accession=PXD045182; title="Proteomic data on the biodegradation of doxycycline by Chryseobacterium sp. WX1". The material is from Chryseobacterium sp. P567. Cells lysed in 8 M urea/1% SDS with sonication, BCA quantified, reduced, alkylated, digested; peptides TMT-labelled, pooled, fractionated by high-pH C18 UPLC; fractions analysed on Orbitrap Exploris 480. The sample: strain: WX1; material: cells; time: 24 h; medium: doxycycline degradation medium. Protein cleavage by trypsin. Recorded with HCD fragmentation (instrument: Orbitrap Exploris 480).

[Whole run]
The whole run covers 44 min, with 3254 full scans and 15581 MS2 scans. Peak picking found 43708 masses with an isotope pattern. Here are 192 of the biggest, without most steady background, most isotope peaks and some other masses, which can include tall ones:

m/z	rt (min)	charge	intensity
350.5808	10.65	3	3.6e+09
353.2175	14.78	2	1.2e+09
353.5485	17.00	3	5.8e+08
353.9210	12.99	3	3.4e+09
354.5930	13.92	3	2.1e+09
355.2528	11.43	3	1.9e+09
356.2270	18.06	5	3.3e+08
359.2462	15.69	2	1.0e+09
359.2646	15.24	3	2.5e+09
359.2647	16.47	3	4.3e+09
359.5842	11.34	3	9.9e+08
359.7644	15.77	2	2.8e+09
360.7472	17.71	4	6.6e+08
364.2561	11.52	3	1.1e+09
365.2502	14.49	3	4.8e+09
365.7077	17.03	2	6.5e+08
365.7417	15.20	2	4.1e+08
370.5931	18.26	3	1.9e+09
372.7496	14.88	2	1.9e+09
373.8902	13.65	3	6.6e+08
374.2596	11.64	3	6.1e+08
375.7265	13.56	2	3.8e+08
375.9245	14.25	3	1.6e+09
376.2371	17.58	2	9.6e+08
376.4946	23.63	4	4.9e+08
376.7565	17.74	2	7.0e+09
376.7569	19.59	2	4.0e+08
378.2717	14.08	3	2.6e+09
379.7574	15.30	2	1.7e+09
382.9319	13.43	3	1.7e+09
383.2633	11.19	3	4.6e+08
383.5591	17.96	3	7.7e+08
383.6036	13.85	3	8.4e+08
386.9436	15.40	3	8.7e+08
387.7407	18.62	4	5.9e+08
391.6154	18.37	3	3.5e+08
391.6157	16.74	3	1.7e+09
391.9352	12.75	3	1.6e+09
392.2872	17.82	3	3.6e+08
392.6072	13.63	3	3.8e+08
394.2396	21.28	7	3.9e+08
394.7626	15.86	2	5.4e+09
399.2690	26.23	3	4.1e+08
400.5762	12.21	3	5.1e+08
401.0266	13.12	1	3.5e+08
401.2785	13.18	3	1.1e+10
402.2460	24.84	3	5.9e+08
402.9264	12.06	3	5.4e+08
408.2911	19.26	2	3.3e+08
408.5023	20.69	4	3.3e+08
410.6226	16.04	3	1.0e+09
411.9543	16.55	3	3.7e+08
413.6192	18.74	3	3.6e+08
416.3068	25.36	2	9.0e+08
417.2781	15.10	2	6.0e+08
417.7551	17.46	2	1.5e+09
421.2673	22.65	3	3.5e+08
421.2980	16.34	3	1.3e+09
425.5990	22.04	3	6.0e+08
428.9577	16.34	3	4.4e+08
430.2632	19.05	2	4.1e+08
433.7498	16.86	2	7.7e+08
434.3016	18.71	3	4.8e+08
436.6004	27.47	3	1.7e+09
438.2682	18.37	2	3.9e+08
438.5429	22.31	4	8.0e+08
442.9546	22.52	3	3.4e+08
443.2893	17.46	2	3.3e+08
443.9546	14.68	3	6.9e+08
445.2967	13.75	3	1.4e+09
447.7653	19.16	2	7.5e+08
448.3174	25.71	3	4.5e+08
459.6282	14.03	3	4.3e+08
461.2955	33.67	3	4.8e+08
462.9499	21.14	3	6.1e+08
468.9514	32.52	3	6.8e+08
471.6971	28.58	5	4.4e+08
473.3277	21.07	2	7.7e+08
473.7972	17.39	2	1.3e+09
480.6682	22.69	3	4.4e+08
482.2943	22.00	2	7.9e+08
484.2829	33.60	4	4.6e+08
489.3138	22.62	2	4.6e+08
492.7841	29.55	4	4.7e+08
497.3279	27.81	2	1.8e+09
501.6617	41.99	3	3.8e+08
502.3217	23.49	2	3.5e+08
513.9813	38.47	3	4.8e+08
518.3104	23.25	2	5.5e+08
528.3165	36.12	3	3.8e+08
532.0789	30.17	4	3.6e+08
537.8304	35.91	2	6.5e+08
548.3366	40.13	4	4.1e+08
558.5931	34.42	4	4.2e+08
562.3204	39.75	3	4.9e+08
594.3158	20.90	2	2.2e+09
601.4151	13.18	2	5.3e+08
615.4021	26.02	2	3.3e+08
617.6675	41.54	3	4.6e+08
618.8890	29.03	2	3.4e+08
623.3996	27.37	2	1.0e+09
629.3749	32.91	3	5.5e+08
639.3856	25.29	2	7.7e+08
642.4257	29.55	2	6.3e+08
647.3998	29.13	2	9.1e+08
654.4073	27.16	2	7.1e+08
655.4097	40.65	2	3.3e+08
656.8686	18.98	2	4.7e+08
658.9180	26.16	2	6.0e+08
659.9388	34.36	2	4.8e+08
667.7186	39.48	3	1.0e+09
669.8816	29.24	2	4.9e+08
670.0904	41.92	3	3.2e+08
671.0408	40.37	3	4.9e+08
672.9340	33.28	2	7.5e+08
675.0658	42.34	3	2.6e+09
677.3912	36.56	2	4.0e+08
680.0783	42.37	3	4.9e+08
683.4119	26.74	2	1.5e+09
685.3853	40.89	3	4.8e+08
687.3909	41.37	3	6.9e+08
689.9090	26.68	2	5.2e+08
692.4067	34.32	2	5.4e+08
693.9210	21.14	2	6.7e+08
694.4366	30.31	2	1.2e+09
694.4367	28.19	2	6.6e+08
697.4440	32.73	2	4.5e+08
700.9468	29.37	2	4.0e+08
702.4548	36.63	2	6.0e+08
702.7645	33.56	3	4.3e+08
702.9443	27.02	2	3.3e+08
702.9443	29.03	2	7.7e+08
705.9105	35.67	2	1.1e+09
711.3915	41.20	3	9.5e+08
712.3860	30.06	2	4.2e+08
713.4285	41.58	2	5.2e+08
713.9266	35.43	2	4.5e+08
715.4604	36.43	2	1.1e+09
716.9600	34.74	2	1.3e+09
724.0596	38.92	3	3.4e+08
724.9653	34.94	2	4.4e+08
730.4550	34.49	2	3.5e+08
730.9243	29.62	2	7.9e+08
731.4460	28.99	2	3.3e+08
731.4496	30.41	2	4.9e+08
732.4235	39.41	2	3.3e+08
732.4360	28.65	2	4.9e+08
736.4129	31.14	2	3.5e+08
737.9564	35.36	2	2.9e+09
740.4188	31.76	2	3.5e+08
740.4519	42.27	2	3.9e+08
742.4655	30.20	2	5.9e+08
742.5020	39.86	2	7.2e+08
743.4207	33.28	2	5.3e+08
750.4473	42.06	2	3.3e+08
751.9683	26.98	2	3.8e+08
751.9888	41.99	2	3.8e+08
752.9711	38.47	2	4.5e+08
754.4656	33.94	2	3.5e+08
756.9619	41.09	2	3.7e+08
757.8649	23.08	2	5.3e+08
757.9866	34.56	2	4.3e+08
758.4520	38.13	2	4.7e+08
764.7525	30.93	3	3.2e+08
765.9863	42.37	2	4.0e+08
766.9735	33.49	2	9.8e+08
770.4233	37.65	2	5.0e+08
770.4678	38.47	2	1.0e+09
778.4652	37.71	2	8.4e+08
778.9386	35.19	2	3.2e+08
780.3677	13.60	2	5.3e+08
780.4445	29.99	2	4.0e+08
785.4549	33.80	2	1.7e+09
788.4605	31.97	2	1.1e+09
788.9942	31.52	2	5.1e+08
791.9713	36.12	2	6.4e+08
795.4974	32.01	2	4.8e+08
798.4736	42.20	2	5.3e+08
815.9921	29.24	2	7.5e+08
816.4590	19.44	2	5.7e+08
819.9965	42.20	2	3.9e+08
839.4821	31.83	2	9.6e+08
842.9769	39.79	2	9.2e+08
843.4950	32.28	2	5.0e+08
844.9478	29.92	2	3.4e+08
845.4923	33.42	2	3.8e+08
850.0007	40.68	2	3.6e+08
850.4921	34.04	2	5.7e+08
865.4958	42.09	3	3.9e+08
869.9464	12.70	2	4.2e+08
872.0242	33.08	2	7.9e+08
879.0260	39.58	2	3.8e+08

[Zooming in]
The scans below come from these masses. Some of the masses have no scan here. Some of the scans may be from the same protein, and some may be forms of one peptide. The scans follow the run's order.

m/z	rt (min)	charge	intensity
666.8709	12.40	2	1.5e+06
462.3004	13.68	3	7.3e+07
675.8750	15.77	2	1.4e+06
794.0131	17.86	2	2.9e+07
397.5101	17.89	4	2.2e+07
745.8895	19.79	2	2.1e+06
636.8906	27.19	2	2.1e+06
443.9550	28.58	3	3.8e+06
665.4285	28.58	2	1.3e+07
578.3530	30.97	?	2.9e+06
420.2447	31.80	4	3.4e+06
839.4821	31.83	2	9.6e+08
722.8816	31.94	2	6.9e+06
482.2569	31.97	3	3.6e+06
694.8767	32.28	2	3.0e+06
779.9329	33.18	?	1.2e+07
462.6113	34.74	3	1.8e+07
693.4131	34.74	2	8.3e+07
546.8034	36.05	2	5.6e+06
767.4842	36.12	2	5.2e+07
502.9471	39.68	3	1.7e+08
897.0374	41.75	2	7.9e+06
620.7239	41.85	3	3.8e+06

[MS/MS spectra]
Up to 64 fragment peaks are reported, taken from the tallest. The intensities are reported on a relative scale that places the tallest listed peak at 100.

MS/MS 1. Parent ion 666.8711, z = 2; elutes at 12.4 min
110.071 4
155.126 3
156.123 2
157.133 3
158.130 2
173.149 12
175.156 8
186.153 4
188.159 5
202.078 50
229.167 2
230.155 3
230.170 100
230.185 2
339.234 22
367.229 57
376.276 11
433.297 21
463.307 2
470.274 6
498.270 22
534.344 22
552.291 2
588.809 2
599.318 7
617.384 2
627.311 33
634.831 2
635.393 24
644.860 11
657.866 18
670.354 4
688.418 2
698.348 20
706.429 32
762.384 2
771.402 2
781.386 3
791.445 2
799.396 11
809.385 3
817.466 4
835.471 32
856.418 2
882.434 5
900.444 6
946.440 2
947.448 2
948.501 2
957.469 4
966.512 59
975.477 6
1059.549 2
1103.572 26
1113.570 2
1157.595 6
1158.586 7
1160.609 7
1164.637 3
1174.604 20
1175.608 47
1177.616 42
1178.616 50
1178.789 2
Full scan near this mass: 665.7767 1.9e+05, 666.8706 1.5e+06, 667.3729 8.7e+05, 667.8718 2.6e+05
Candidates, best first:
- (tmt)-HMEATTGK(tmt) | 99%
Identified fragments:
110.071 4 immonium H
155.126 3 ?
156.123 2 ?
157.133 3 ?
158.130 2 ?
173.149 12 ?
175.156 8 ?
186.153 4 ?
188.159 5 ?
202.078 50 ?
229.167 2 ?
230.155 3 ?
230.170 100 intact tag
230.185 2 ?
339.234 22 a1
367.229 57 b1
376.276 11 y1
433.297 21 y2
463.307 2 ?
470.274 6 a2
498.270 22 b2
534.344 22 y3
552.291 2 ?
588.809 2 ?
599.318 7 a3
617.384 2 y4-H2O
627.311 33 b3
634.831 2 ?
635.393 24 y4
644.860 11 ?
657.866 18 parent-H2O++
670.354 4 a4
688.418 2 y5-H2O
698.348 20 b4
706.429 32 y5
762.384 2 ?
771.402 2 a5
781.386 3 b5-H2O
791.445 2 ?
799.396 11 b5
809.385 3 ?
817.466 4 y6-H2O
835.471 32 y6
856.418 2 ?
882.434 5 b6-H2O
900.444 6 b6
946.440 2 ?
947.448 2 ?
948.501 2 y7-H2O
957.469 4 b7
966.512 59 y7
975.477 6 ?
1059.549 2 ?
1103.572 26 ?
1113.570 2 ?
1157.595 6 ?
1158.586 7 ?
1160.609 7 ?
1164.637 3 ?
1174.604 20 ?
1175.608 47 ?
1177.616 42 ?
1178.616 50 ?
1178.789 2 ?

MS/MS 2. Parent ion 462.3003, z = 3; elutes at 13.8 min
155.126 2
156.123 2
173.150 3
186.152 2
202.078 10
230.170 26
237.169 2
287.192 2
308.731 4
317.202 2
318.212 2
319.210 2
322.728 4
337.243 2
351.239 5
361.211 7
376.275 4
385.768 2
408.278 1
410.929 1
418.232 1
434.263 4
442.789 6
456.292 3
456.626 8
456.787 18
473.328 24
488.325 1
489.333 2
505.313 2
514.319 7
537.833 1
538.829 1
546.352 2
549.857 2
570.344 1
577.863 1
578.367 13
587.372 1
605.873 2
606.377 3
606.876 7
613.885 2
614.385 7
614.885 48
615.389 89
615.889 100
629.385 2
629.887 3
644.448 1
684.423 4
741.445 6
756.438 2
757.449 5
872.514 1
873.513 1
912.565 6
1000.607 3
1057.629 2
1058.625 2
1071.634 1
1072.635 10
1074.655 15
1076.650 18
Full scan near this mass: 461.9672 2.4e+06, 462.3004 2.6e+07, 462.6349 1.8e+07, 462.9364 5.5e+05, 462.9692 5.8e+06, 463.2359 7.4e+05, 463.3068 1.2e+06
Candidates, best first: unknown

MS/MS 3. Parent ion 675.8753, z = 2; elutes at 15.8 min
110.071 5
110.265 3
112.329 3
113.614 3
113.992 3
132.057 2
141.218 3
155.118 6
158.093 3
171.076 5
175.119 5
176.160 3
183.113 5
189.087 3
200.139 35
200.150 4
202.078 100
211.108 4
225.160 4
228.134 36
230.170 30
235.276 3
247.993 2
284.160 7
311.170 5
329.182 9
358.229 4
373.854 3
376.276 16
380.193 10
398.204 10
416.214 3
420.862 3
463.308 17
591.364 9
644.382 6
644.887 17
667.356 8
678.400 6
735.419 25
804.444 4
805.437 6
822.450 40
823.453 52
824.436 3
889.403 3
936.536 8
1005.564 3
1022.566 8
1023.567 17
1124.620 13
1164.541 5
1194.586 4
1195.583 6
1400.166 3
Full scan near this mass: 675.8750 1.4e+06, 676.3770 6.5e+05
Candidates, best first:
- NLTSISGSQSK(tmt) | 99%
Identified fragments:
110.071 5 ?
110.265 3 ?
112.329 3 ?
113.614 3 ?
113.992 3 ?
132.057 2 ?
141.218 3 ?
155.118 6 ?
158.093 3 ?
171.076 5 ?
175.119 5 ?
176.160 3 ?
183.113 5 ?
189.087 3 ?
200.139 35 a2
200.150 4 ?
202.078 100 ?
211.108 4 b2-NH3
225.160 4 ?
228.134 36 b2
230.170 30 intact tag
235.276 3 ?
247.993 2 ?
284.160 7 ?
311.170 5 b3-H2O
329.182 9 b3
358.229 4 ?
373.854 3 ?
376.276 16 y1
380.193 10 ?
398.204 10 b4-H2O
416.214 3 b4
420.862 3 ?
463.308 17 y2
591.364 9 y3
644.382 6 ?
644.887 17 ?
667.356 8 parent-NH3++
678.400 6 y4
735.419 25 y5
804.444 4 y6-H2O
805.437 6 ?
822.450 40 y6
823.453 52 ?
824.436 3 ?
889.403 3 ?
936.536 8 ?
1005.564 3 ?
1022.566 8 y8
1023.567 17 ?
1124.620 13 ?
1164.541 5 ?
1194.586 4 ?
1195.583 6 ?
1400.166 3 ?

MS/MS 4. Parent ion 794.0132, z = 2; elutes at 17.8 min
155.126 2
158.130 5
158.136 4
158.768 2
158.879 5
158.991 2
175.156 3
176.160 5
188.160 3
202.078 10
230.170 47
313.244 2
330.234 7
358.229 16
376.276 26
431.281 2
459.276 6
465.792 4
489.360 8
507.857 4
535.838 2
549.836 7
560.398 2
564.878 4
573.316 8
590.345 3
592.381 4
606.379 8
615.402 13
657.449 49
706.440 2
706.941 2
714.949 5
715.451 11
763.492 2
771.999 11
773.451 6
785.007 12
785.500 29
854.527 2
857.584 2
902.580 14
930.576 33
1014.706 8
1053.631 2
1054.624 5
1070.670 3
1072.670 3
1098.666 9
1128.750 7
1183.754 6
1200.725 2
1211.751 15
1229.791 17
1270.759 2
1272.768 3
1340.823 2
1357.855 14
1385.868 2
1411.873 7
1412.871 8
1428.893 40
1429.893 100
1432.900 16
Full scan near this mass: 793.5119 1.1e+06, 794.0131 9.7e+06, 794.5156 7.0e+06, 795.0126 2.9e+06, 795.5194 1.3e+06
Candidates, best first:
- (tmt)-QTNK(tmt)PAIK(tmt) | 99%
Identified fragments:
155.126 2 ?
158.130 5 ?
158.136 4 ?
158.768 2 ?
158.879 5 ?
158.991 2 ?
175.156 3 ?
176.160 5 ?
188.160 3 ?
202.078 10 ?
230.170 47 intact tag
313.244 2 ?
330.234 7 a1
358.229 16 b1
376.276 26 y1
431.281 2 a2
459.276 6 b2
465.792 4 b4++
489.360 8 y2
507.857 4 y5++
535.838 2 ?
549.836 7 b6++
560.398 2 y3
564.878 4 y6++
573.316 8 b3
590.345 3 ?
592.381 4 ?
606.379 8 b7++
615.402 13 y7++
657.449 49 y4
706.440 2 ?
706.941 2 ?
714.949 5 ?
715.451 11 ?
763.492 2 ?
771.999 11 ?
773.451 6 ?
785.007 12 parent-H2O++
785.500 29 parent-NH3++
854.527 2 ?
857.584 2 ?
902.580 14 a4
930.576 33 b4
1014.706 8 y5
1053.631 2 ?
1054.624 5 ?
1070.670 3 a6
1072.670 3 ?
1098.666 9 b6
1128.750 7 y6
1183.754 6 a7
1200.725 2 ?
1211.751 15 b7
1229.791 17 y7
1270.759 2 ?
1272.768 3 ?
1340.823 2 ?
1357.855 14 ?
1385.868 2 ?
1411.873 7 ?
1412.871 8 ?
1428.893 40 ?
1429.893 100 ?
1432.900 16 ?

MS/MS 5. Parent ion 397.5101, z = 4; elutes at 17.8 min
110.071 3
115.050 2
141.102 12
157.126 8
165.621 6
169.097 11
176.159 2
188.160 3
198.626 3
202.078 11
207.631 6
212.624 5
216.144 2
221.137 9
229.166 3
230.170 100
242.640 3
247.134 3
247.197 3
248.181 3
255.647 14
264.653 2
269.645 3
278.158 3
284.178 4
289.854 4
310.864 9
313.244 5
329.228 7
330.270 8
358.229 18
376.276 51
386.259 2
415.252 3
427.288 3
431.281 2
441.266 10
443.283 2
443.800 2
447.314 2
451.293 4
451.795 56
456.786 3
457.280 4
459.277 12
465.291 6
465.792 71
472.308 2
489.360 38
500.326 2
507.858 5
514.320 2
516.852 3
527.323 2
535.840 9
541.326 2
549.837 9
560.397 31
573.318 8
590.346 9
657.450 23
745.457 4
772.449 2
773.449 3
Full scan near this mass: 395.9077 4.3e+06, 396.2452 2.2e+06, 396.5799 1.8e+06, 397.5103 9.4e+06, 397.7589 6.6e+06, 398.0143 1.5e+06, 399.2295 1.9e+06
The same neutral mass as scan 4, in a different charge state and at about the same time. Recurring here: scan 4's b3, b4++, b6++, y1, y2, y3, y4 and y5++.
Candidates, best first:
- (tmt)-QTNK(tmt)PAIK(tmt) | 99%
Identified fragments:
110.071 3 ?
115.050 2 ?
141.102 12 internal-PA-CO
157.126 8 ?
165.621 6 ?
169.097 11 internal-PA
176.159 2 ?
188.160 3 ?
198.626 3 ?
202.078 11 ?
207.631 6 ?
212.624 5 ?
216.144 2 ?
221.137 9 ?
229.166 3 ?
230.170 100 intact tag
242.640 3 ?
247.134 3 ?
247.197 3 ?
248.181 3 ?
255.647 14 ?
264.653 2 ?
269.645 3 ?
278.158 3 ?
284.178 4 ?
289.854 4 ?
310.864 9 ?
313.244 5 ?
329.228 7 y4++
330.270 8 ?
358.229 18 b1
376.276 51 y1
386.259 2 ?
415.252 3 ?
427.288 3 ?
431.281 2 a2
441.266 10 b2-H2O
443.283 2 ?
443.800 2 ?
447.314 2 ?
451.293 4 ?
451.795 56 ?
456.786 3 b4-H2O++
457.280 4 b4-NH3++
459.277 12 b2
465.291 6 ?
465.792 71 b4++
472.308 2 internal-NK(tmt)
489.360 38 y2
500.326 2 ?
507.858 5 y5++
514.320 2 b5++
516.852 3 ?
527.323 2 ?
535.840 9 ?
541.326 2 b6-NH3++
549.837 9 b6++
560.397 31 y3
573.318 8 b3
590.346 9 ?
657.450 23 y4
745.457 4 ?
772.449 2 ?
773.449 3 ?

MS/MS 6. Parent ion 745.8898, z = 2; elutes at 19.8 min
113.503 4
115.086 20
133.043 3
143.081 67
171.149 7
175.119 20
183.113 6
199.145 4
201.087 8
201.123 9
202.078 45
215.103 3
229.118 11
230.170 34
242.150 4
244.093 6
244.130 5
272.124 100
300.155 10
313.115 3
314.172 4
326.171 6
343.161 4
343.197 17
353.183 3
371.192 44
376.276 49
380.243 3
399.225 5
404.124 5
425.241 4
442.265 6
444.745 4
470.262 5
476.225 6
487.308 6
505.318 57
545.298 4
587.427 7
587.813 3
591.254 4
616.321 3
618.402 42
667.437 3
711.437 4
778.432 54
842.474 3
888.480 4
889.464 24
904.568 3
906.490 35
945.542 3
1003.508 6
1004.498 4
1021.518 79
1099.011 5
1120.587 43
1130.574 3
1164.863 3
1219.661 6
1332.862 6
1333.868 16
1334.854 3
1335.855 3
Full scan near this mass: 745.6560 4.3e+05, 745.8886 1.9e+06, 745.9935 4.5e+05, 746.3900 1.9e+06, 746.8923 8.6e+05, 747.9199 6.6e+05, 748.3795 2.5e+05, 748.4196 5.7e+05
Candidates, best first:
- AAEVVDQC(cam)IEK(tmt) | 99%
Identified fragments:
113.503 4 ?
115.086 20 a2
133.043 3 immonium C(cam)
143.081 67 b2
171.149 7 internal-VV-CO
175.119 20 ?
183.113 6 ?
199.145 4 internal-VV
201.087 8 internal-AE
201.123 9 internal-EV-CO
202.078 45 ?
215.103 3 internal-VD
229.118 11 internal-EV
230.170 34 intact tag
242.150 4 ?
244.093 6 internal-DQ
244.130 5 a3
272.124 100 b3
300.155 10 internal-AEV
313.115 3 ?
314.172 4 internal-VVD
326.171 6 ?
343.161 4 internal-VDQ
343.197 17 a4
353.183 3 b4-H2O
371.192 44 b4
376.276 49 y1
380.243 3 ?
399.225 5 internal-AEVV
404.124 5 internal-DQC(cam)
425.241 4 ?
442.265 6 a5
444.745 4 y5-H2O++
470.262 5 b5
476.225 6 ?
487.308 6 y2-H2O
505.318 57 y2
545.298 4 ?
587.427 7 ?
587.813 3 ?
591.254 4 ?
616.321 3 ?
618.402 42 y3
667.437 3 ?
711.437 4 ?
778.432 54 y4
842.474 3 ?
888.480 4 y5-H2O
889.464 24 y5-NH3
904.568 3 ?
906.490 35 y5
945.542 3 ?
1003.508 6 y6-H2O
1004.498 4 y6-NH3
1021.518 79 y6
1099.011 5 ?
1120.587 43 y7
1130.574 3 ?
1164.863 3 ?
1219.661 6 y8
1332.862 6 ?
1333.868 16 ?
1334.854 3 ?
1335.855 3 ?

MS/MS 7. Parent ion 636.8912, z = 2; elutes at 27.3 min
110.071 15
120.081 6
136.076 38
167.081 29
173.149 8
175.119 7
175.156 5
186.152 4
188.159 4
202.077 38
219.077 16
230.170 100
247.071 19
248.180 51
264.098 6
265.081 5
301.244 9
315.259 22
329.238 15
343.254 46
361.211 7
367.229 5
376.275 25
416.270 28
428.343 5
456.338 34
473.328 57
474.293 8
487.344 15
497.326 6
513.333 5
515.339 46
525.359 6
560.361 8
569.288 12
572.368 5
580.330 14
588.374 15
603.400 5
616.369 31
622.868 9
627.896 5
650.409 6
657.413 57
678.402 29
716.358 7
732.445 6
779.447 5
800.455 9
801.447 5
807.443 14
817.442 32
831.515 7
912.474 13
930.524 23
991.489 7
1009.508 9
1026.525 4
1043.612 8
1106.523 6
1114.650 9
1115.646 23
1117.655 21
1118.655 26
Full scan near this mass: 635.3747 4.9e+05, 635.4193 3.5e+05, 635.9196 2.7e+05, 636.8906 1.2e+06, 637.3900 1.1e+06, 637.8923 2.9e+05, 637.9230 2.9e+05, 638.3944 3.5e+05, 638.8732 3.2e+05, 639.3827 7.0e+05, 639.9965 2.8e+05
Candidates, best first:
- (tmt)-LLC(cam)PSPK(tmt) | 99%
Identified fragments:
110.071 15 ?
120.081 6 ?
136.076 38 ?
167.081 29 ?
173.149 8 ?
175.119 7 ?
175.156 5 ?
186.152 4 ?
188.159 4 ?
202.077 38 ?
219.077 16 ?
230.170 100 intact tag
247.071 19 ?
248.180 51 ?
264.098 6 ?
265.081 5 ?
301.244 9 ?
315.259 22 a1
329.238 15 ?
343.254 46 b1
361.211 7 ?
367.229 5 ?
376.275 25 y1
416.270 28 ?
428.343 5 a2
456.338 34 b2
473.328 57 y2
474.293 8 ?
487.344 15 ?
497.326 6 ?
513.333 5 ?
515.339 46 ?
525.359 6 ?
560.361 8 y3
569.288 12 ?
572.368 5 ?
580.330 14 ?
588.374 15 a3
603.400 5 ?
616.369 31 b3
622.868 9 ?
627.896 5 ?
650.409 6 ?
657.413 57 y4
678.402 29 ?
716.358 7 ?
732.445 6 ?
779.447 5 ?
800.455 9 b5
801.447 5 ?
807.443 14 ?
817.442 32 y5
831.515 7 ?
912.474 13 ?
930.524 23 y6
991.489 7 ?
1009.508 9 ?
1026.525 4 ?
1043.612 8 ?
1106.523 6 ?
1114.650 9 ?
1115.646 23 ?
1117.655 21 ?
1118.655 26 ?

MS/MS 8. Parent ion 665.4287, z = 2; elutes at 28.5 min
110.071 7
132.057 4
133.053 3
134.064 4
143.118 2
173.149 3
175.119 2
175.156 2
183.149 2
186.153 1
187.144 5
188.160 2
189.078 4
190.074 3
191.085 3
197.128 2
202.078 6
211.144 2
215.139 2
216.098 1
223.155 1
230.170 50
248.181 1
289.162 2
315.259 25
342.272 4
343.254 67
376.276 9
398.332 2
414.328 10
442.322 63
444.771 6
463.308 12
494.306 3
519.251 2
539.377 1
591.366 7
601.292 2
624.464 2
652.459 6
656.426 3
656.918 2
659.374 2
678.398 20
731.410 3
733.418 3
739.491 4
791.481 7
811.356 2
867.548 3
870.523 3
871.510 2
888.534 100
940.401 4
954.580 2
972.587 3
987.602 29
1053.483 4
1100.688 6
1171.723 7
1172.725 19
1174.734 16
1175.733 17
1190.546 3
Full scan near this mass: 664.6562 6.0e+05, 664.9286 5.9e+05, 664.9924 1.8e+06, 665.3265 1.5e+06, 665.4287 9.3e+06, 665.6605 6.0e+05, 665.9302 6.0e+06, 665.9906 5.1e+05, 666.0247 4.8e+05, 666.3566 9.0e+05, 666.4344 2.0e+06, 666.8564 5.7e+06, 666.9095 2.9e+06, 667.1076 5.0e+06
Candidates, best first:
- (tmt)-IVPLSQSK(tmt) | 99%
Identified fragments:
110.071 7 ?
132.057 4 ?
133.053 3 ?
134.064 4 ?
143.118 2 ?
173.149 3 ?
175.119 2 ?
175.156 2 ?
183.149 2 internal-PL-CO
186.153 1 ?
187.144 5 ?
188.160 2 ?
189.078 4 ?
190.074 3 ?
191.085 3 ?
197.128 2 internal-VP
202.078 6 ?
211.144 2 internal-PL
215.139 2 ?
216.098 1 internal-SQ
223.155 1 ?
230.170 50 intact tag
248.181 1 ?
289.162 2 ?
315.259 25 a1
342.272 4 ?
343.254 67 b1
376.276 9 y1
398.332 2 ?
414.328 10 a2
442.322 63 b2
444.771 6 y6++
463.308 12 y2
494.306 3 y7++
519.251 2 ?
539.377 1 b3
591.366 7 y3
601.292 2 ?
624.464 2 a4
652.459 6 b4
656.426 3 parent-H2O++
656.918 2 parent-NH3++
659.374 2 ?
678.398 20 y4
731.410 3 ?
733.418 3 ?
739.491 4 b5
791.481 7 y5
811.356 2 ?
867.548 3 b6
870.523 3 y6-H2O
871.510 2 y6-NH3
888.534 100 y6
940.401 4 ?
954.580 2 b7
972.587 3 ?
987.602 29 y7
1053.483 4 ?
1100.688 6 ?
1171.723 7 ?
1172.725 19 ?
1174.734 16 ?
1175.733 17 ?
1190.546 3 ?

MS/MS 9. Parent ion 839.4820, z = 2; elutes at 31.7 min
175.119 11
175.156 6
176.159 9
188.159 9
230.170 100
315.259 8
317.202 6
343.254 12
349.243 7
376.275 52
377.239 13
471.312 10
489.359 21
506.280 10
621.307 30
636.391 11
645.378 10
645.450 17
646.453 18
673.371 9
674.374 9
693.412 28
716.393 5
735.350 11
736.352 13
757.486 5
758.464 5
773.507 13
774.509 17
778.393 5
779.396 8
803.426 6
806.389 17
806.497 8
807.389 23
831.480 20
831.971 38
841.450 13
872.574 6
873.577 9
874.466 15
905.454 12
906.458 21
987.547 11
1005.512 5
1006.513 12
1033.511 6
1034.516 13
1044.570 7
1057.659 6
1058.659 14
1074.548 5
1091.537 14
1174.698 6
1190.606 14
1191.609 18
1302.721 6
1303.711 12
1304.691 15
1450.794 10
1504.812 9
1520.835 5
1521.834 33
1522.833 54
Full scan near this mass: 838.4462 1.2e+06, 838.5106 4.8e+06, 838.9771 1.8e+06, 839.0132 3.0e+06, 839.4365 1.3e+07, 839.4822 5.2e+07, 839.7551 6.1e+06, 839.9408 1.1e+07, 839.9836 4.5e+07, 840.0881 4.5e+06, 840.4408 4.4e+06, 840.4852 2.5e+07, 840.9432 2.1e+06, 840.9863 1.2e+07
Candidates, best first:
- (tmt)-FEDNAVQGVIK(tmt) | 99%
Identified fragments:
175.119 11 ?
175.156 6 ?
176.159 9 ?
188.159 9 ?
230.170 100 intact tag
315.259 8 ?
317.202 6 ?
343.254 12 ?
349.243 7 a1
376.275 52 y1
377.239 13 b1
471.312 10 ?
489.359 21 y2
506.280 10 b2
621.307 30 b3
636.391 11 ?
645.378 10 ?
645.450 17 y4
646.453 18 ?
673.371 9 ?
674.374 9 ?
693.412 28 ?
716.393 5 ?
735.350 11 b4
736.352 13 ?
757.486 5 ?
758.464 5 ?
773.507 13 y5
774.509 17 ?
778.393 5 a5
779.396 8 ?
803.426 6 ?
806.389 17 b5
806.497 8 ?
807.389 23 ?
831.480 20 ?
831.971 38 ?
841.450 13 ?
872.574 6 y6
873.577 9 ?
874.466 15 ?
905.454 12 b6
906.458 21 ?
987.547 11 ?
1005.512 5 a7
1006.513 12 ?
1033.511 6 b7
1034.516 13 ?
1044.570 7 ?
1057.659 6 y8
1058.659 14 ?
1074.548 5 ?
1091.537 14 ?
1174.698 6 ?
1190.606 14 ?
1191.609 18 ?
1302.721 6 ?
1303.711 12 ?
1304.691 15 ?
1450.794 10 ?
1504.812 9 ?
1520.835 5 ?
1521.834 33 ?
1522.833 54 ?

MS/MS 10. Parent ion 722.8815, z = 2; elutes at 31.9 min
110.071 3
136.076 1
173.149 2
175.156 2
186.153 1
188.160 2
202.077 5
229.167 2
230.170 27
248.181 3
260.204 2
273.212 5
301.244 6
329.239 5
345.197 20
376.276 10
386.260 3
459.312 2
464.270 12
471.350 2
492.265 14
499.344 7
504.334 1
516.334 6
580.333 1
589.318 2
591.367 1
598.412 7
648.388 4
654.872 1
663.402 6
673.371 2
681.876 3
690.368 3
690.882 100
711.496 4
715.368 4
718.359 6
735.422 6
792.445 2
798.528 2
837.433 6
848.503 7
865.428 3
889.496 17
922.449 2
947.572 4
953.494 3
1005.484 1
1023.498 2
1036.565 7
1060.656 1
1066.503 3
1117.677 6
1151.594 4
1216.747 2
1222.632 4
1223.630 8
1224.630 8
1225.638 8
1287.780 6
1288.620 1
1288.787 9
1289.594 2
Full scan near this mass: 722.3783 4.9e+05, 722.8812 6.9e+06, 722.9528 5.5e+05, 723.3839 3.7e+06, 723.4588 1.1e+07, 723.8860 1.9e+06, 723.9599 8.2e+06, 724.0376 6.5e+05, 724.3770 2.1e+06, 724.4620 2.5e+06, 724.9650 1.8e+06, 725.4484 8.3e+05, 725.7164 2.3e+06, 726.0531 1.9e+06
Candidates, best first:
- (tmt)-DFPEFGM(ox)K(tmt) | 99%
Identified fragments:
110.071 3 ?
136.076 1 ?
173.149 2 ?
175.156 2 ?
186.153 1 ?
188.160 2 ?
202.077 5 ?
229.167 2 ?
230.170 27 intact tag
248.181 3 ?
260.204 2 ?
273.212 5 ?
301.244 6 ?
329.239 5 ?
345.197 20 b1
376.276 10 y1
386.260 3 ?
459.312 2 y2-CH4SO
464.270 12 a2
471.350 2 ?
492.265 14 b2
499.344 7 ?
504.334 1 ?
516.334 6 y3-CH4SO
580.333 1 y3
589.318 2 b3
591.367 1 ?
598.412 7 ?
648.388 4 ?
654.872 1 ?
663.402 6 y4-CH4SO
673.371 2 ?
681.876 3 ?
690.368 3 a4
690.882 100 parent-CH4SO++
711.496 4 ?
715.368 4 ?
718.359 6 b4
735.422 6 ?
792.445 2 y5-CH4SO
798.528 2 ?
837.433 6 a5
848.503 7 ?
865.428 3 b5
889.496 17 y6-CH4SO
922.449 2 b6
947.572 4 ?
953.494 3 y6
1005.484 1 b7-CH4SO
1023.498 2 ?
1036.565 7 y7-CH4SO
1060.656 1 ?
1066.503 3 ?
1117.677 6 ?
1151.594 4 ?
1216.747 2 ?
1222.632 4 ?
1223.630 8 ?
1224.630 8 ?
1225.638 8 ?
1287.780 6 ?
1288.620 1 ?
1288.787 9 ?
1289.594 2 ?

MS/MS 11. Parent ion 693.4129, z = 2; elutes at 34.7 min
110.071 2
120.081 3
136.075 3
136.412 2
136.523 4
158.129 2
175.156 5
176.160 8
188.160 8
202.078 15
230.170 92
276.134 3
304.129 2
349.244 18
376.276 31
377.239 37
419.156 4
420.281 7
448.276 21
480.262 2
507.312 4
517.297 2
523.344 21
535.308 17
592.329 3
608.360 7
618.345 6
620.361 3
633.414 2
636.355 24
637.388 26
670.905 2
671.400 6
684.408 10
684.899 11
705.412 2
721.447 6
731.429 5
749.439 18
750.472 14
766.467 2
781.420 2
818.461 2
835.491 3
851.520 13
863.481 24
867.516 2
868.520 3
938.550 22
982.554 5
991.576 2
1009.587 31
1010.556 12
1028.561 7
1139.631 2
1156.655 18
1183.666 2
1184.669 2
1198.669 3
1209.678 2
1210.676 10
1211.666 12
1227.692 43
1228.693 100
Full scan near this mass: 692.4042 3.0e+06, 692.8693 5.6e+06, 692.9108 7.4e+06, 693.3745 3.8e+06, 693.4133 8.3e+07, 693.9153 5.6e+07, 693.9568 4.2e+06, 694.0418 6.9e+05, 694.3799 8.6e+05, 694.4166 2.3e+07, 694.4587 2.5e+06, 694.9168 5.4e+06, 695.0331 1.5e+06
Candidates, best first:
- (tmt)-FASTLNFK(tmt) | 99%
Identified fragments:
110.071 2 ?
120.081 3 immonium F
136.075 3 ?
136.412 2 ?
136.523 4 ?
158.129 2 ?
175.156 5 ?
176.160 8 ?
188.160 8 ?
202.078 15 ?
230.170 92 intact tag
276.134 3 ?
304.129 2 ?
349.244 18 a1
376.276 31 y1
377.239 37 b1
419.156 4 ?
420.281 7 a2
448.276 21 b2
480.262 2 ?
507.312 4 a3
517.297 2 b3-H2O
523.344 21 y2
535.308 17 b3
592.329 3 ?
608.360 7 a4
618.345 6 b4-H2O
620.361 3 y3-NH3
633.414 2 ?
636.355 24 b4
637.388 26 y3
670.905 2 ?
671.400 6 ?
684.408 10 parent-H2O++
684.899 11 parent-NH3++
705.412 2 ?
721.447 6 a5
731.429 5 b5-H2O
749.439 18 b5
750.472 14 y4
766.467 2 ?
781.420 2 ?
818.461 2 ?
835.491 3 a6
851.520 13 y5
863.481 24 b6
867.516 2 ?
868.520 3 ?
938.550 22 y6
982.554 5 a7
991.576 2 y7-H2O
1009.587 31 y7
1010.556 12 b7
1028.561 7 ?
1139.631 2 ?
1156.655 18 ?
1183.666 2 ?
1184.669 2 ?
1198.669 3 ?
1209.678 2 ?
1210.676 10 ?
1211.666 12 ?
1227.692 43 ?
1228.693 100 ?

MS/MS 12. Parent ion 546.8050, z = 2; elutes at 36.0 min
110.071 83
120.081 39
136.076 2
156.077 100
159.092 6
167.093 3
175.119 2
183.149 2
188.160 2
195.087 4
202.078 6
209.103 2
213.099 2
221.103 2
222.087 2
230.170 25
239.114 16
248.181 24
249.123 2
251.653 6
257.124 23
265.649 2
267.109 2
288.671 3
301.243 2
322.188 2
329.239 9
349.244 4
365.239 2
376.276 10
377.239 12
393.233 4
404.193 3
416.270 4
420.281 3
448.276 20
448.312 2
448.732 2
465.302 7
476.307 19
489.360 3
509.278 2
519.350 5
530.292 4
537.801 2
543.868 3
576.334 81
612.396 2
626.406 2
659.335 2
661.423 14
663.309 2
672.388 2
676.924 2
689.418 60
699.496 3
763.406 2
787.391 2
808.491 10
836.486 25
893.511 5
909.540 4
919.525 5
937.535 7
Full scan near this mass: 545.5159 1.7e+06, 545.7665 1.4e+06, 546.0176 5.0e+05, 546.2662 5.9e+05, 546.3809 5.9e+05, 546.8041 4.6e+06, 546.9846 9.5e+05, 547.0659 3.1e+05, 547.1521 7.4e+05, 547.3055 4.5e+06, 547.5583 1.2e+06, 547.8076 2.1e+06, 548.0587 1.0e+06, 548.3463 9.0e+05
Candidates, best first:
- (tmt)-FAQLFTH | 98%
Identified fragments:
110.071 83 immonium H
120.081 39 immonium F
136.076 2 ?
156.077 100 y1
159.092 6 ?
167.093 3 ?
175.119 2 ?
183.149 2 ?
188.160 2 ?
195.087 4 ?
202.078 6 ?
209.103 2 ?
213.099 2 ?
221.103 2 ?
222.087 2 ?
230.170 25 intact tag
239.114 16 y2-H2O
248.181 24 ?
249.123 2 internal-FT
251.653 6 ?
257.124 23 y2
265.649 2 ?
267.109 2 ?
288.671 3 ?
301.243 2 ?
322.188 2 ?
329.239 9 ?
349.244 4 a1
365.239 2 ?
376.276 10 ?
377.239 12 b1
393.233 4 ?
404.193 3 y3
416.270 4 ?
420.281 3 a2
448.276 20 b2
448.312 2 ?
448.732 2 ?
465.302 7 ?
476.307 19 ?
489.360 3 ?
509.278 2 ?
519.350 5 ?
530.292 4 ?
537.801 2 parent-H2O++
543.868 3 ?
576.334 81 b3
612.396 2 ?
626.406 2 ?
659.335 2 ?
661.423 14 a4
663.309 2 ?
672.388 2 b4-NH3
676.924 2 ?
689.418 60 b4
699.496 3 ?
763.406 2 ?
787.391 2 ?
808.491 10 a5
836.486 25 b5
893.511 5 ?
909.540 4 a6
919.525 5 b6-H2O
937.535 7 b6

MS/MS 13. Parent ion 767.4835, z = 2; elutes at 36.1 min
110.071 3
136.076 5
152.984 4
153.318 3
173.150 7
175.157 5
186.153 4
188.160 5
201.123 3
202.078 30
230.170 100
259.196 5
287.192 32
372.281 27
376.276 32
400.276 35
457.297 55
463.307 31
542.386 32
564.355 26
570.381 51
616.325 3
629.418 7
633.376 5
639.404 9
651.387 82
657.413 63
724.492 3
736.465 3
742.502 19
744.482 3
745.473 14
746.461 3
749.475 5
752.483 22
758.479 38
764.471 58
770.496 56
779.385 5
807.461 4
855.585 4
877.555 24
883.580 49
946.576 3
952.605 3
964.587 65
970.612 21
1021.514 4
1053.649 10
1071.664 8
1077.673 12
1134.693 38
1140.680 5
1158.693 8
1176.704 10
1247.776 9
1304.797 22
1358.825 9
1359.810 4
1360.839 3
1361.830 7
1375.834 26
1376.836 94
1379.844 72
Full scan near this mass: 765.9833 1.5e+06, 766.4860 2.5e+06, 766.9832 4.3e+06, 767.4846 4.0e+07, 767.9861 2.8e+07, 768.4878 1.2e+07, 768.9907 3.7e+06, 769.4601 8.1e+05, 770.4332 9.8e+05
Candidates, best first:
- (tmt)-GLGISIISTSK(tmt) | 99%
Identified fragments:
110.071 3 ?
136.076 5 ?
152.984 4 ?
153.318 3 ?
173.150 7 ?
175.157 5 ?
186.153 4 ?
188.160 5 ?
201.123 3 internal-IS
202.078 30 ?
230.170 100 intact tag
259.196 5 a1
287.192 32 b1
372.281 27 a2
376.276 32 y1
400.276 35 b2
457.297 55 b3
463.307 31 y2
542.386 32 a4
564.355 26 y3
570.381 51 b4
616.325 3 ?
629.418 7 a5
633.376 5 y4-H2O
639.404 9 b5-H2O
651.387 82 y4
657.413 63 b5
724.492 3 ?
736.465 3 ?
742.502 19 a6
744.482 3 ?
745.473 14 ?
746.461 3 y5-H2O
749.475 5 ?
752.483 22 b6-H2O
758.479 38 parent-H2O++
764.471 58 y5
770.496 56 b6
779.385 5 ?
807.461 4 ?
855.585 4 a7
877.555 24 y6
883.580 49 b7
946.576 3 y7-H2O
952.605 3 b8-H2O
964.587 65 y7
970.612 21 b8
1021.514 4 ?
1053.649 10 b9-H2O
1071.664 8 b9
1077.673 12 y8
1134.693 38 y9
1140.680 5 b10-H2O
1158.693 8 b10
1176.704 10 ?
1247.776 9 y10
1304.797 22 ?
1358.825 9 ?
1359.810 4 ?
1360.839 3 ?
1361.830 7 ?
1375.834 26 ?
1376.836 94 ?
1379.844 72 ?

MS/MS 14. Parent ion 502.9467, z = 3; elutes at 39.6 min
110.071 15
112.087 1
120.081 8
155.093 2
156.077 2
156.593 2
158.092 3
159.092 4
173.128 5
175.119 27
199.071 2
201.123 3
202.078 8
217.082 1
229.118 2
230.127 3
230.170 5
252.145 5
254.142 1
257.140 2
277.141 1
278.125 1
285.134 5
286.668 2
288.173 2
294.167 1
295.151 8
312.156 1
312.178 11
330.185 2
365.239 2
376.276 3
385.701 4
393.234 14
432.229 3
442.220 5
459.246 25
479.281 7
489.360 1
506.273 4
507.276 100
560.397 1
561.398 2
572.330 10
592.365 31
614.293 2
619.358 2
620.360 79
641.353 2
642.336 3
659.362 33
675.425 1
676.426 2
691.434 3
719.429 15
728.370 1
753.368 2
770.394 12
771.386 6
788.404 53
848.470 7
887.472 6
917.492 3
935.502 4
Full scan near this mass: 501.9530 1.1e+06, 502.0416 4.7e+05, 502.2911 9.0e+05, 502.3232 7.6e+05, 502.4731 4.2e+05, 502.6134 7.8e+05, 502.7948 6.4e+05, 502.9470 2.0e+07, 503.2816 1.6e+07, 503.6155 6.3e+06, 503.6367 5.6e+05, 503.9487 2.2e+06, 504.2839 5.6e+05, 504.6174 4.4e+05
Candidates, best first:
- (tmt)-YNLVESLFHR | 99%
Identified fragments:
110.071 15 immonium H
112.087 1 immonium R-NH3
120.081 8 immonium F
155.093 2 ?
156.077 2 ?
156.593 2 y2++
158.092 3 y1-NH3
159.092 4 ?
173.128 5 internal-SL-CO
175.119 27 y1
199.071 2 internal-ES-H2O
201.123 3 internal-SL
202.078 8 ?
217.082 1 internal-ES
229.118 2 internal-VE
230.127 3 y3++
230.170 5 intact tag
252.145 5 ?
254.142 1 ?
257.140 2 internal-FH-CO
277.141 1 ?
278.125 1 ?
285.134 5 internal-FH
286.668 2 y4++
288.173 2 ?
294.167 1 y2-H2O
295.151 8 y2-NH3
312.156 1 ?
312.178 11 y2
330.185 2 y5++
365.239 2 a1
376.276 3 ?
385.701 4 y6-H2O++
393.234 14 b1
432.229 3 ?
442.220 5 y3-NH3
459.246 25 y3
479.281 7 a2
489.360 1 ?
506.273 4 ?
507.276 100 b2
560.397 1 ?
561.398 2 ?
572.330 10 y4
592.365 31 a3
614.293 2 ?
619.358 2 ?
620.360 79 b3
641.353 2 y5-H2O
642.336 3 y5-NH3
659.362 33 y5
675.425 1 ?
676.426 2 ?
691.434 3 a4
719.429 15 b4
728.370 1 ?
753.368 2 ?
770.394 12 y6-H2O
771.386 6 ?
788.404 53 y6
848.470 7 b5
887.472 6 y7
917.492 3 b6-H2O
935.502 4 b6

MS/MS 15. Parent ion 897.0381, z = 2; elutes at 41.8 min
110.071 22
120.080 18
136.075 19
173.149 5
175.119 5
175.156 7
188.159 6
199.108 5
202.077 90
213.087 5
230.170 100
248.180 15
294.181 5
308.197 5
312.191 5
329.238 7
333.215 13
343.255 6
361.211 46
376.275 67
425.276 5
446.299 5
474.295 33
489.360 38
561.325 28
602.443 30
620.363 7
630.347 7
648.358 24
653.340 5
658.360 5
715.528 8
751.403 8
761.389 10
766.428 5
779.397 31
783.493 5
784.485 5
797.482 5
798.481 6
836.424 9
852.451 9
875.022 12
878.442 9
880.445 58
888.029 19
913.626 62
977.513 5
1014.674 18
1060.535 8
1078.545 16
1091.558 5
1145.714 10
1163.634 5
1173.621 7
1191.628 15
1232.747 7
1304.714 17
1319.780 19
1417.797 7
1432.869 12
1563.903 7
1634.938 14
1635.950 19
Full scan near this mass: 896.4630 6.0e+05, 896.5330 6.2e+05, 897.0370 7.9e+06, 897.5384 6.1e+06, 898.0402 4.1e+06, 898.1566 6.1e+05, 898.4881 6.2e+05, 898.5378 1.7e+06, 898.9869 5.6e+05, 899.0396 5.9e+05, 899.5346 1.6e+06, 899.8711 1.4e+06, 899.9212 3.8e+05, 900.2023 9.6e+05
Candidates, best first:
- (tmt)-MLSSMTPTIILK(tmt) | 50%
- (tmt)-MLSSMTPTILLK(tmt) | 50%
The sequence fits with Ile and with Leu.
Identified fragments (top candidate):
110.071 22 ?
120.080 18 ?
136.075 19 ?
173.149 5 ?
175.119 5 ?
175.156 7 ?
188.159 6 ?
199.108 5 internal-TP
202.077 90 ?
213.087 5 ?
230.170 100 intact tag
248.180 15 ?
294.181 5 internal-PTI-H2O
308.197 5 ?
312.191 5 internal-PTI
329.238 7 ?
333.215 13 a1
343.255 6 ?
361.211 46 b1
376.275 67 y1
425.276 5 internal-PTII
446.299 5 a2
474.295 33 b2
489.360 38 y2
561.325 28 b3
602.443 30 y3
620.363 7 a4
630.347 7 b4-H2O
648.358 24 b4
653.340 5 ?
658.360 5 ?
715.528 8 y4
751.403 8 a5
761.389 10 b5-H2O
766.428 5 ?
779.397 31 b5
783.493 5 ?
784.485 5 ?
797.482 5 ?
798.481 6 ?
836.424 9 ?
852.451 9 a6
875.022 12 ?
878.442 9 ?
880.445 58 b6
888.029 19 parent-H2O++
913.626 62 y6
977.513 5 ?
1014.674 18 y7
1060.535 8 b8-H2O
1078.545 16 b8
1091.558 5 ?
1145.714 10 y8
1163.634 5 a9
1173.621 7 b9-H2O
1191.628 15 b9
1232.747 7 y9
1304.714 17 b10
1319.780 19 y10
1417.797 7 b11
1432.869 12 y11
1563.903 7 ?
1634.938 14 ?
1635.950 19 ?

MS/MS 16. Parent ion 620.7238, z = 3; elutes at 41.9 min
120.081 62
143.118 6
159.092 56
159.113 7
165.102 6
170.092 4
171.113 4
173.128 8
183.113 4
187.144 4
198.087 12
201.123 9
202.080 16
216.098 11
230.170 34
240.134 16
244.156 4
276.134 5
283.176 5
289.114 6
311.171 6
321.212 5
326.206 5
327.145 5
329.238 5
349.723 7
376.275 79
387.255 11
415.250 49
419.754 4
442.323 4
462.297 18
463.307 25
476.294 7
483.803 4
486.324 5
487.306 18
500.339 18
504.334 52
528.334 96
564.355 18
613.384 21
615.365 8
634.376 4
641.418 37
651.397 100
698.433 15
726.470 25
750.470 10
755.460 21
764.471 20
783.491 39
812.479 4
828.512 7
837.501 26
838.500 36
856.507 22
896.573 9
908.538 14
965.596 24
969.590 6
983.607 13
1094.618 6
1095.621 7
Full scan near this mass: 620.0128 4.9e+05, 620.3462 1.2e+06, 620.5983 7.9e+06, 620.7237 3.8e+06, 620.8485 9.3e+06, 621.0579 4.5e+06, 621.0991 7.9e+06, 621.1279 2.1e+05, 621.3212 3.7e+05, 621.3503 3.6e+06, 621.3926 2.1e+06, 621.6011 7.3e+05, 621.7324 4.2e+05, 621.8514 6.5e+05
Compared with scan 13, this peptide measures about 326.20 Da heavier. The peaks in common include that scan's y1, y2, y3 and y5. Shifted by that mass: scan 13's b1 to 613.384 (b4 here), b2 to 726.470 (b5 here), b3 to 783.491 (b6 here), b4 to 896.573 (b7 here), b5 to 983.607 (b8 here).
Candidates, best first:
- (tmt)-VLNGLGISIISTSK(tmt) | 99%
Identified fragments:
120.081 62 ?
143.118 6 ?
159.092 56 ?
159.113 7 ?
165.102 6 ?
170.092 4 ?
171.113 4 ?
173.128 8 ?
183.113 4 ?
187.144 4 ?
198.087 12 ?
201.123 9 ?
202.080 16 ?
216.098 11 ?
230.170 34 intact tag
240.134 16 ?
244.156 4 ?
276.134 5 ?
283.176 5 ?
289.114 6 ?
311.171 6 ?
321.212 5 ?
326.206 5 ?
327.145 5 ?
329.238 5 b1
349.723 7 ?
376.275 79 y1
387.255 11 ?
415.250 49 ?
419.754 4 ?
442.323 4 b2
462.297 18 ?
463.307 25 y2
476.294 7 ?
483.803 4 ?
486.324 5 ?
487.306 18 ?
500.339 18 ?
504.334 52 ?
528.334 96 ?
564.355 18 y3
613.384 21 b4
615.365 8 ?
634.376 4 ?
641.418 37 ?
651.397 100 ?
698.433 15 ?
726.470 25 b5
750.470 10 ?
755.460 21 ?
764.471 20 y5
783.491 39 b6
812.479 4 ?
828.512 7 ?
837.501 26 ?
838.500 36 ?
856.507 22 ?
896.573 9 b7
908.538 14 ?
965.596 24 b8-H2O
969.590 6 ?
983.607 13 b8
1094.618 6 ?
1095.621 7 ?

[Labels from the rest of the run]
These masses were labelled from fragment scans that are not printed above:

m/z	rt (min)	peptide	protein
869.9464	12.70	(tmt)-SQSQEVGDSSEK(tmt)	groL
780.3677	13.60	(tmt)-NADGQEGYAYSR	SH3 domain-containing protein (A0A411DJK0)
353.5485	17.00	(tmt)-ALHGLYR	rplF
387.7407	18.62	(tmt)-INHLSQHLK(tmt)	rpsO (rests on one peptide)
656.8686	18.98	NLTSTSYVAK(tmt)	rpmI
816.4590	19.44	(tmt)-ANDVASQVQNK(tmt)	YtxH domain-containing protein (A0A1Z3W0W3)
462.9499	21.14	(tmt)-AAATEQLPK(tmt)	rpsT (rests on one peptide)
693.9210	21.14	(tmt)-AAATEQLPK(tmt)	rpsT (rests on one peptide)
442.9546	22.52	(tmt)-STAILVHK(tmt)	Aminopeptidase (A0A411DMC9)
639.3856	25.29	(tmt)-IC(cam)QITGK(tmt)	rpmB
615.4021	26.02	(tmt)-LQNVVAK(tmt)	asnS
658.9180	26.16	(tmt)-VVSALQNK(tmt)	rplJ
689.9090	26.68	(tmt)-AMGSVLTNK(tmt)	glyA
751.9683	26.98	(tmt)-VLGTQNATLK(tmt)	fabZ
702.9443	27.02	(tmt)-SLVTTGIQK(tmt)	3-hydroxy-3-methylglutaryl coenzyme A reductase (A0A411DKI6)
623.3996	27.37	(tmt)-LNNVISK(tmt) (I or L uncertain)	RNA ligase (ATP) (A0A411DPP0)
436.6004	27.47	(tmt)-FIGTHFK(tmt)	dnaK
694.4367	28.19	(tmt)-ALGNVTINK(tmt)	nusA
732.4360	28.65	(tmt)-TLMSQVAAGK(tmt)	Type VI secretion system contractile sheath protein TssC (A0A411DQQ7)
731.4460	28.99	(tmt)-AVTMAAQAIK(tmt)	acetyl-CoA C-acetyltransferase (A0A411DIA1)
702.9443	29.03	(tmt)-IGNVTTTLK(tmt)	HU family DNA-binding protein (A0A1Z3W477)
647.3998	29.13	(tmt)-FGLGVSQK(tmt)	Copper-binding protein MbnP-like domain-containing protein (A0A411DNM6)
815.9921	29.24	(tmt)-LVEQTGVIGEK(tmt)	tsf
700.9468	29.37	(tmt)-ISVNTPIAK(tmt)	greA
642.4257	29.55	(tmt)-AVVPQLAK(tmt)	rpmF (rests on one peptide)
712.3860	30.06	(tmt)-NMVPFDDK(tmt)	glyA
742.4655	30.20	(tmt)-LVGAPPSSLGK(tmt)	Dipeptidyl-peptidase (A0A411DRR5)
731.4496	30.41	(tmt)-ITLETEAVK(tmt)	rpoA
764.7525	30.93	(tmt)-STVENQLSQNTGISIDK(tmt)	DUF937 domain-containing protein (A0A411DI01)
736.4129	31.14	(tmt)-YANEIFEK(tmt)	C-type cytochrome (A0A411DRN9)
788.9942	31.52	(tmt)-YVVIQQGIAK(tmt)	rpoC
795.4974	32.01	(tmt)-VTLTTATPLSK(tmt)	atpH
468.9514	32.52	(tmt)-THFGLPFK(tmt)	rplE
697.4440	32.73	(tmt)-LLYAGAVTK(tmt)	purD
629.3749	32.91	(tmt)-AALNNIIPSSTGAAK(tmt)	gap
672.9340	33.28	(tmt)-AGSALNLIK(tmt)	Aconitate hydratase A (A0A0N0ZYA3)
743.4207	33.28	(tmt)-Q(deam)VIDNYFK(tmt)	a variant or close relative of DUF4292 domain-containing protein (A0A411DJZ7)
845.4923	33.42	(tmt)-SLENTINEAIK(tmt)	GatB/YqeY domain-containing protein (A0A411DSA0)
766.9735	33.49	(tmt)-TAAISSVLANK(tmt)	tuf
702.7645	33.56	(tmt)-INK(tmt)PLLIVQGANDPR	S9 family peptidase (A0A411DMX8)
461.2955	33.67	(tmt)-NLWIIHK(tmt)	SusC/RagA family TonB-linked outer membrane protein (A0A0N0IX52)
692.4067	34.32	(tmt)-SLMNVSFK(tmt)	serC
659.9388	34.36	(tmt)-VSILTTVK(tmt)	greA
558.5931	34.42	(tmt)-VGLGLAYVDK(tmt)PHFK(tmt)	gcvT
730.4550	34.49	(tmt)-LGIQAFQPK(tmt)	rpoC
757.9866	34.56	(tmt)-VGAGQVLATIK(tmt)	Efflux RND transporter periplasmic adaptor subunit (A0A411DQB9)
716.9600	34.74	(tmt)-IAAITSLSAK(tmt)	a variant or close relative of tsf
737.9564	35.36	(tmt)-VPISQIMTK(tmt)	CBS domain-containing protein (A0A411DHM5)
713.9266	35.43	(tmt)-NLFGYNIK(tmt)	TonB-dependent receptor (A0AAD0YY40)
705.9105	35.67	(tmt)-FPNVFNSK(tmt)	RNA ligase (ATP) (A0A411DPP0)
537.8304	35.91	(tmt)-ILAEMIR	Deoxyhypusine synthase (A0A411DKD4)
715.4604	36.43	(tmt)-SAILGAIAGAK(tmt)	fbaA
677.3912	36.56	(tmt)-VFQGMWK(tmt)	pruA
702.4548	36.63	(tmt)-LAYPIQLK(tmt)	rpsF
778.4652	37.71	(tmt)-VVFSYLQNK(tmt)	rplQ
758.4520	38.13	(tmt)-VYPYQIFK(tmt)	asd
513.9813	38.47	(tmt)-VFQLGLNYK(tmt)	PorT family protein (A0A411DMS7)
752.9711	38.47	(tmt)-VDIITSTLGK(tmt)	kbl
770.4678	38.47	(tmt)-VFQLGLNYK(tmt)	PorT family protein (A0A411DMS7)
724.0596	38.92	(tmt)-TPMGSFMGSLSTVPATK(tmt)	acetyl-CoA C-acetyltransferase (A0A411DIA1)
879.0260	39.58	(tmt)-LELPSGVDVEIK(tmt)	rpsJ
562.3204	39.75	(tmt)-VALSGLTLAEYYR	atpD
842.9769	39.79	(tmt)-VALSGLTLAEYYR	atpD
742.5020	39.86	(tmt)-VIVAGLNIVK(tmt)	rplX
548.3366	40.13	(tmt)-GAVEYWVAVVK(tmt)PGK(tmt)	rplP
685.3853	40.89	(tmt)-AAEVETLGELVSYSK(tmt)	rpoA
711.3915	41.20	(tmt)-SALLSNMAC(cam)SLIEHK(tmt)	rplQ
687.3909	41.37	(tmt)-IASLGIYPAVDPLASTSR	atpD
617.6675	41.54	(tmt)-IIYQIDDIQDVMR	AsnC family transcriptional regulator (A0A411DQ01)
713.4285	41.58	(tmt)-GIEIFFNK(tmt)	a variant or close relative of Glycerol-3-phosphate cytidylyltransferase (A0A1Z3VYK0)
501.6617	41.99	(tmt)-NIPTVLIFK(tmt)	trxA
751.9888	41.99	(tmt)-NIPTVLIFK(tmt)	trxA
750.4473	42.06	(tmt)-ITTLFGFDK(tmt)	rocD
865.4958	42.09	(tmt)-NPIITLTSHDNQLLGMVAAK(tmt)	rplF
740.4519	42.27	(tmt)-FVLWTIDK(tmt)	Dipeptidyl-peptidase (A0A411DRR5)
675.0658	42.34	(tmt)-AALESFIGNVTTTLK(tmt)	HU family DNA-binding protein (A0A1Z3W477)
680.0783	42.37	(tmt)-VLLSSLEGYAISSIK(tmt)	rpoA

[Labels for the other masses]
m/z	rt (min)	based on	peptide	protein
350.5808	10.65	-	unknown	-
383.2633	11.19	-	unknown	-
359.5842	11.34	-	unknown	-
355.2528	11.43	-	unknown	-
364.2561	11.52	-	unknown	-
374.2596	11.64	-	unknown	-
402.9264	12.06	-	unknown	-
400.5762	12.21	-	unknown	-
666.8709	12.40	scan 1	(tmt)-HMEATTGK(tmt)	gpmI
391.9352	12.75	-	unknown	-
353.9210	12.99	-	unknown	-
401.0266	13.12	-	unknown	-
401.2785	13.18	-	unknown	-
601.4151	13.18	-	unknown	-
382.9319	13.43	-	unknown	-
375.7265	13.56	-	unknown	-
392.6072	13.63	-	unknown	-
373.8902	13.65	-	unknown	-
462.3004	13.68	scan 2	unknown	-
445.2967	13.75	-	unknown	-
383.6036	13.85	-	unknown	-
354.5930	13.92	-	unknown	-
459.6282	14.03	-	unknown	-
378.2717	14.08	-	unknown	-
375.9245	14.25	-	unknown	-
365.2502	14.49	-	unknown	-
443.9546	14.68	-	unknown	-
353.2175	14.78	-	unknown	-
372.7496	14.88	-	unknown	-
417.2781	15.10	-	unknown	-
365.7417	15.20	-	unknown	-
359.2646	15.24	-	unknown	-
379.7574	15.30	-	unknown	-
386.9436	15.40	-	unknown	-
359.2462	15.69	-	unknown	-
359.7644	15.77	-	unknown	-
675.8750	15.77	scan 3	NLTSISGSQSK(tmt)	LUD domain-containing protein (A0AAD1DWH1)
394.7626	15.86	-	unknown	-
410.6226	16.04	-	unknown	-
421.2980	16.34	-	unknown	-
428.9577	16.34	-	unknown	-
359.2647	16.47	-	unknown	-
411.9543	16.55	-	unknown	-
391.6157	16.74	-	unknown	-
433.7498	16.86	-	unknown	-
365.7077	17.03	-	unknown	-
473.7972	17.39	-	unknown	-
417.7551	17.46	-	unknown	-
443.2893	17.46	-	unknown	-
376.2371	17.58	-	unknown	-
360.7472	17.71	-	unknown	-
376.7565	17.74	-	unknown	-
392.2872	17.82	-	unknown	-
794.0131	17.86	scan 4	(tmt)-QTNK(tmt)PAIK(tmt)	rpsH
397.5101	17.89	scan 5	(tmt)-QTNK(tmt)PAIK(tmt)	rpsH
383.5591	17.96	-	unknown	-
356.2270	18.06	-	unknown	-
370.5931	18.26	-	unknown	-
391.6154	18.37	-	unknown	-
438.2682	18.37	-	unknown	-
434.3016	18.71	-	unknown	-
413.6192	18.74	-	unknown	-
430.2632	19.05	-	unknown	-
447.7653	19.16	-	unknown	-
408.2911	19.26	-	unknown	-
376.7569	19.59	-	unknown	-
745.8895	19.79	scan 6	AAEVVDQC(cam)IEK(tmt)	gpmI
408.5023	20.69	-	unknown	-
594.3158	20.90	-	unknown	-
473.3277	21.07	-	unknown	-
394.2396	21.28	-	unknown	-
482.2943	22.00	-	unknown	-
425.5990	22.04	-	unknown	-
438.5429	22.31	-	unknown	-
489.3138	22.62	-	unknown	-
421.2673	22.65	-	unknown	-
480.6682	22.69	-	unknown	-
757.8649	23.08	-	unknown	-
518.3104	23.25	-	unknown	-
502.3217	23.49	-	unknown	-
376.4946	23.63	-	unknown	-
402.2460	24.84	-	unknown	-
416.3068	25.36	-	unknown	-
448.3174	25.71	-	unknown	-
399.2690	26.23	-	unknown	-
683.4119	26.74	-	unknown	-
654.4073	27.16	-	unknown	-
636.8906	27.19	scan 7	(tmt)-LLC(cam)PSPK(tmt)	gpmI
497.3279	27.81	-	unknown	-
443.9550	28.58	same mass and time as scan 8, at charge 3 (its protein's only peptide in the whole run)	(tmt)-IVPLSQSK(tmt)	Alpha/beta hydrolase (A0A411DQ63) (rests on one peptide)
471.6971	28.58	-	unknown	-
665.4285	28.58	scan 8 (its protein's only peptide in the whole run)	(tmt)-IVPLSQSK(tmt)	Alpha/beta hydrolase (A0A411DQ63) (rests on one peptide)
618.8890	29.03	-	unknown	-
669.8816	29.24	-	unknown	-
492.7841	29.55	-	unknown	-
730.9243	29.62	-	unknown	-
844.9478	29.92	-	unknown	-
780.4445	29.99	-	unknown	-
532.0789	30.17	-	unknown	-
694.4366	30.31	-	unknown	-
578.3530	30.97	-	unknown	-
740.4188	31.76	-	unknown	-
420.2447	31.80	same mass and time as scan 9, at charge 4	(tmt)-FEDNAVQGVIK(tmt)	rpsH
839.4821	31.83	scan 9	(tmt)-FEDNAVQGVIK(tmt)	rpsH
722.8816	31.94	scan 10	(tmt)-DFPEFGM(ox)K(tmt)	gpmI
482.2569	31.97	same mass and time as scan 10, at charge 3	(tmt)-DFPEFGM(ox)K(tmt)	gpmI
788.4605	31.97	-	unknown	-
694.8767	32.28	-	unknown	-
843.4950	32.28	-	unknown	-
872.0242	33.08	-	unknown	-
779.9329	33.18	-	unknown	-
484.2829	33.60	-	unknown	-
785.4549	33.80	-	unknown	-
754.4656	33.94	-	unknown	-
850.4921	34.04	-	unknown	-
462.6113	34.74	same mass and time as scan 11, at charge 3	(tmt)-FASTLNFK(tmt)	HD domain-containing protein (A0A411DJA6)
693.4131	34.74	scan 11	(tmt)-FASTLNFK(tmt)	HD domain-containing protein (A0A411DJA6)
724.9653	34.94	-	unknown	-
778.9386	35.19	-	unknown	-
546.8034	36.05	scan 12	(tmt)-FAQLFTH	LUD domain-containing protein (A0AAD1DWH1)
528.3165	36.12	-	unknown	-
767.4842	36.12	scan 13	(tmt)-GLGISIISTSK(tmt)	rpsH
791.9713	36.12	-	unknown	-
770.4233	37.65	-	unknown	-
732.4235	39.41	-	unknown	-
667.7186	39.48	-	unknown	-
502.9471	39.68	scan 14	(tmt)-YNLVESLFHR	Universal stress protein (A0A411DRT4)
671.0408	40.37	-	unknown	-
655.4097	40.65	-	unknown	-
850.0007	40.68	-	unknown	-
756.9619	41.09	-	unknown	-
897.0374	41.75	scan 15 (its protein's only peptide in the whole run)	(tmt)-MLSSMTPTIILK(tmt) (I or L uncertain)	ggt (rests on one peptide)
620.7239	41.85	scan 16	(tmt)-VLNGLGISIISTSK(tmt)	rpsH
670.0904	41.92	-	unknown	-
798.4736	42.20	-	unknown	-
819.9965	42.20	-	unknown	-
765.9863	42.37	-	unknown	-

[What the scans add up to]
- Scans 1, 6, 7 and 10: 4 peptides of 2,3-bisphosphoglycerate-independent phosphoglycerate mutase (gpmI, A0A411DTC7, Chryseobacterium indologenes). These scans cover residues 170-177, 279-286, 359-365 and 419-429 of its 513 residues.
- Scans 3 and 12: 2 peptides of LUD domain-containing protein (EG352_16255, A0AAD1DWH1, Chryseobacterium indologenes). These scans cover residues 41-47 and 167-177 of its 195 residues.
- Scans 4, 5, 9, 13 and 16: 4 peptides of Small ribosomal subunit protein uS8 (rpsH, A0A1Z3W7J0, Chryseobacterium indologenes). These scans cover residues 50-60, 68-75 and 97-110 of its 132 residues.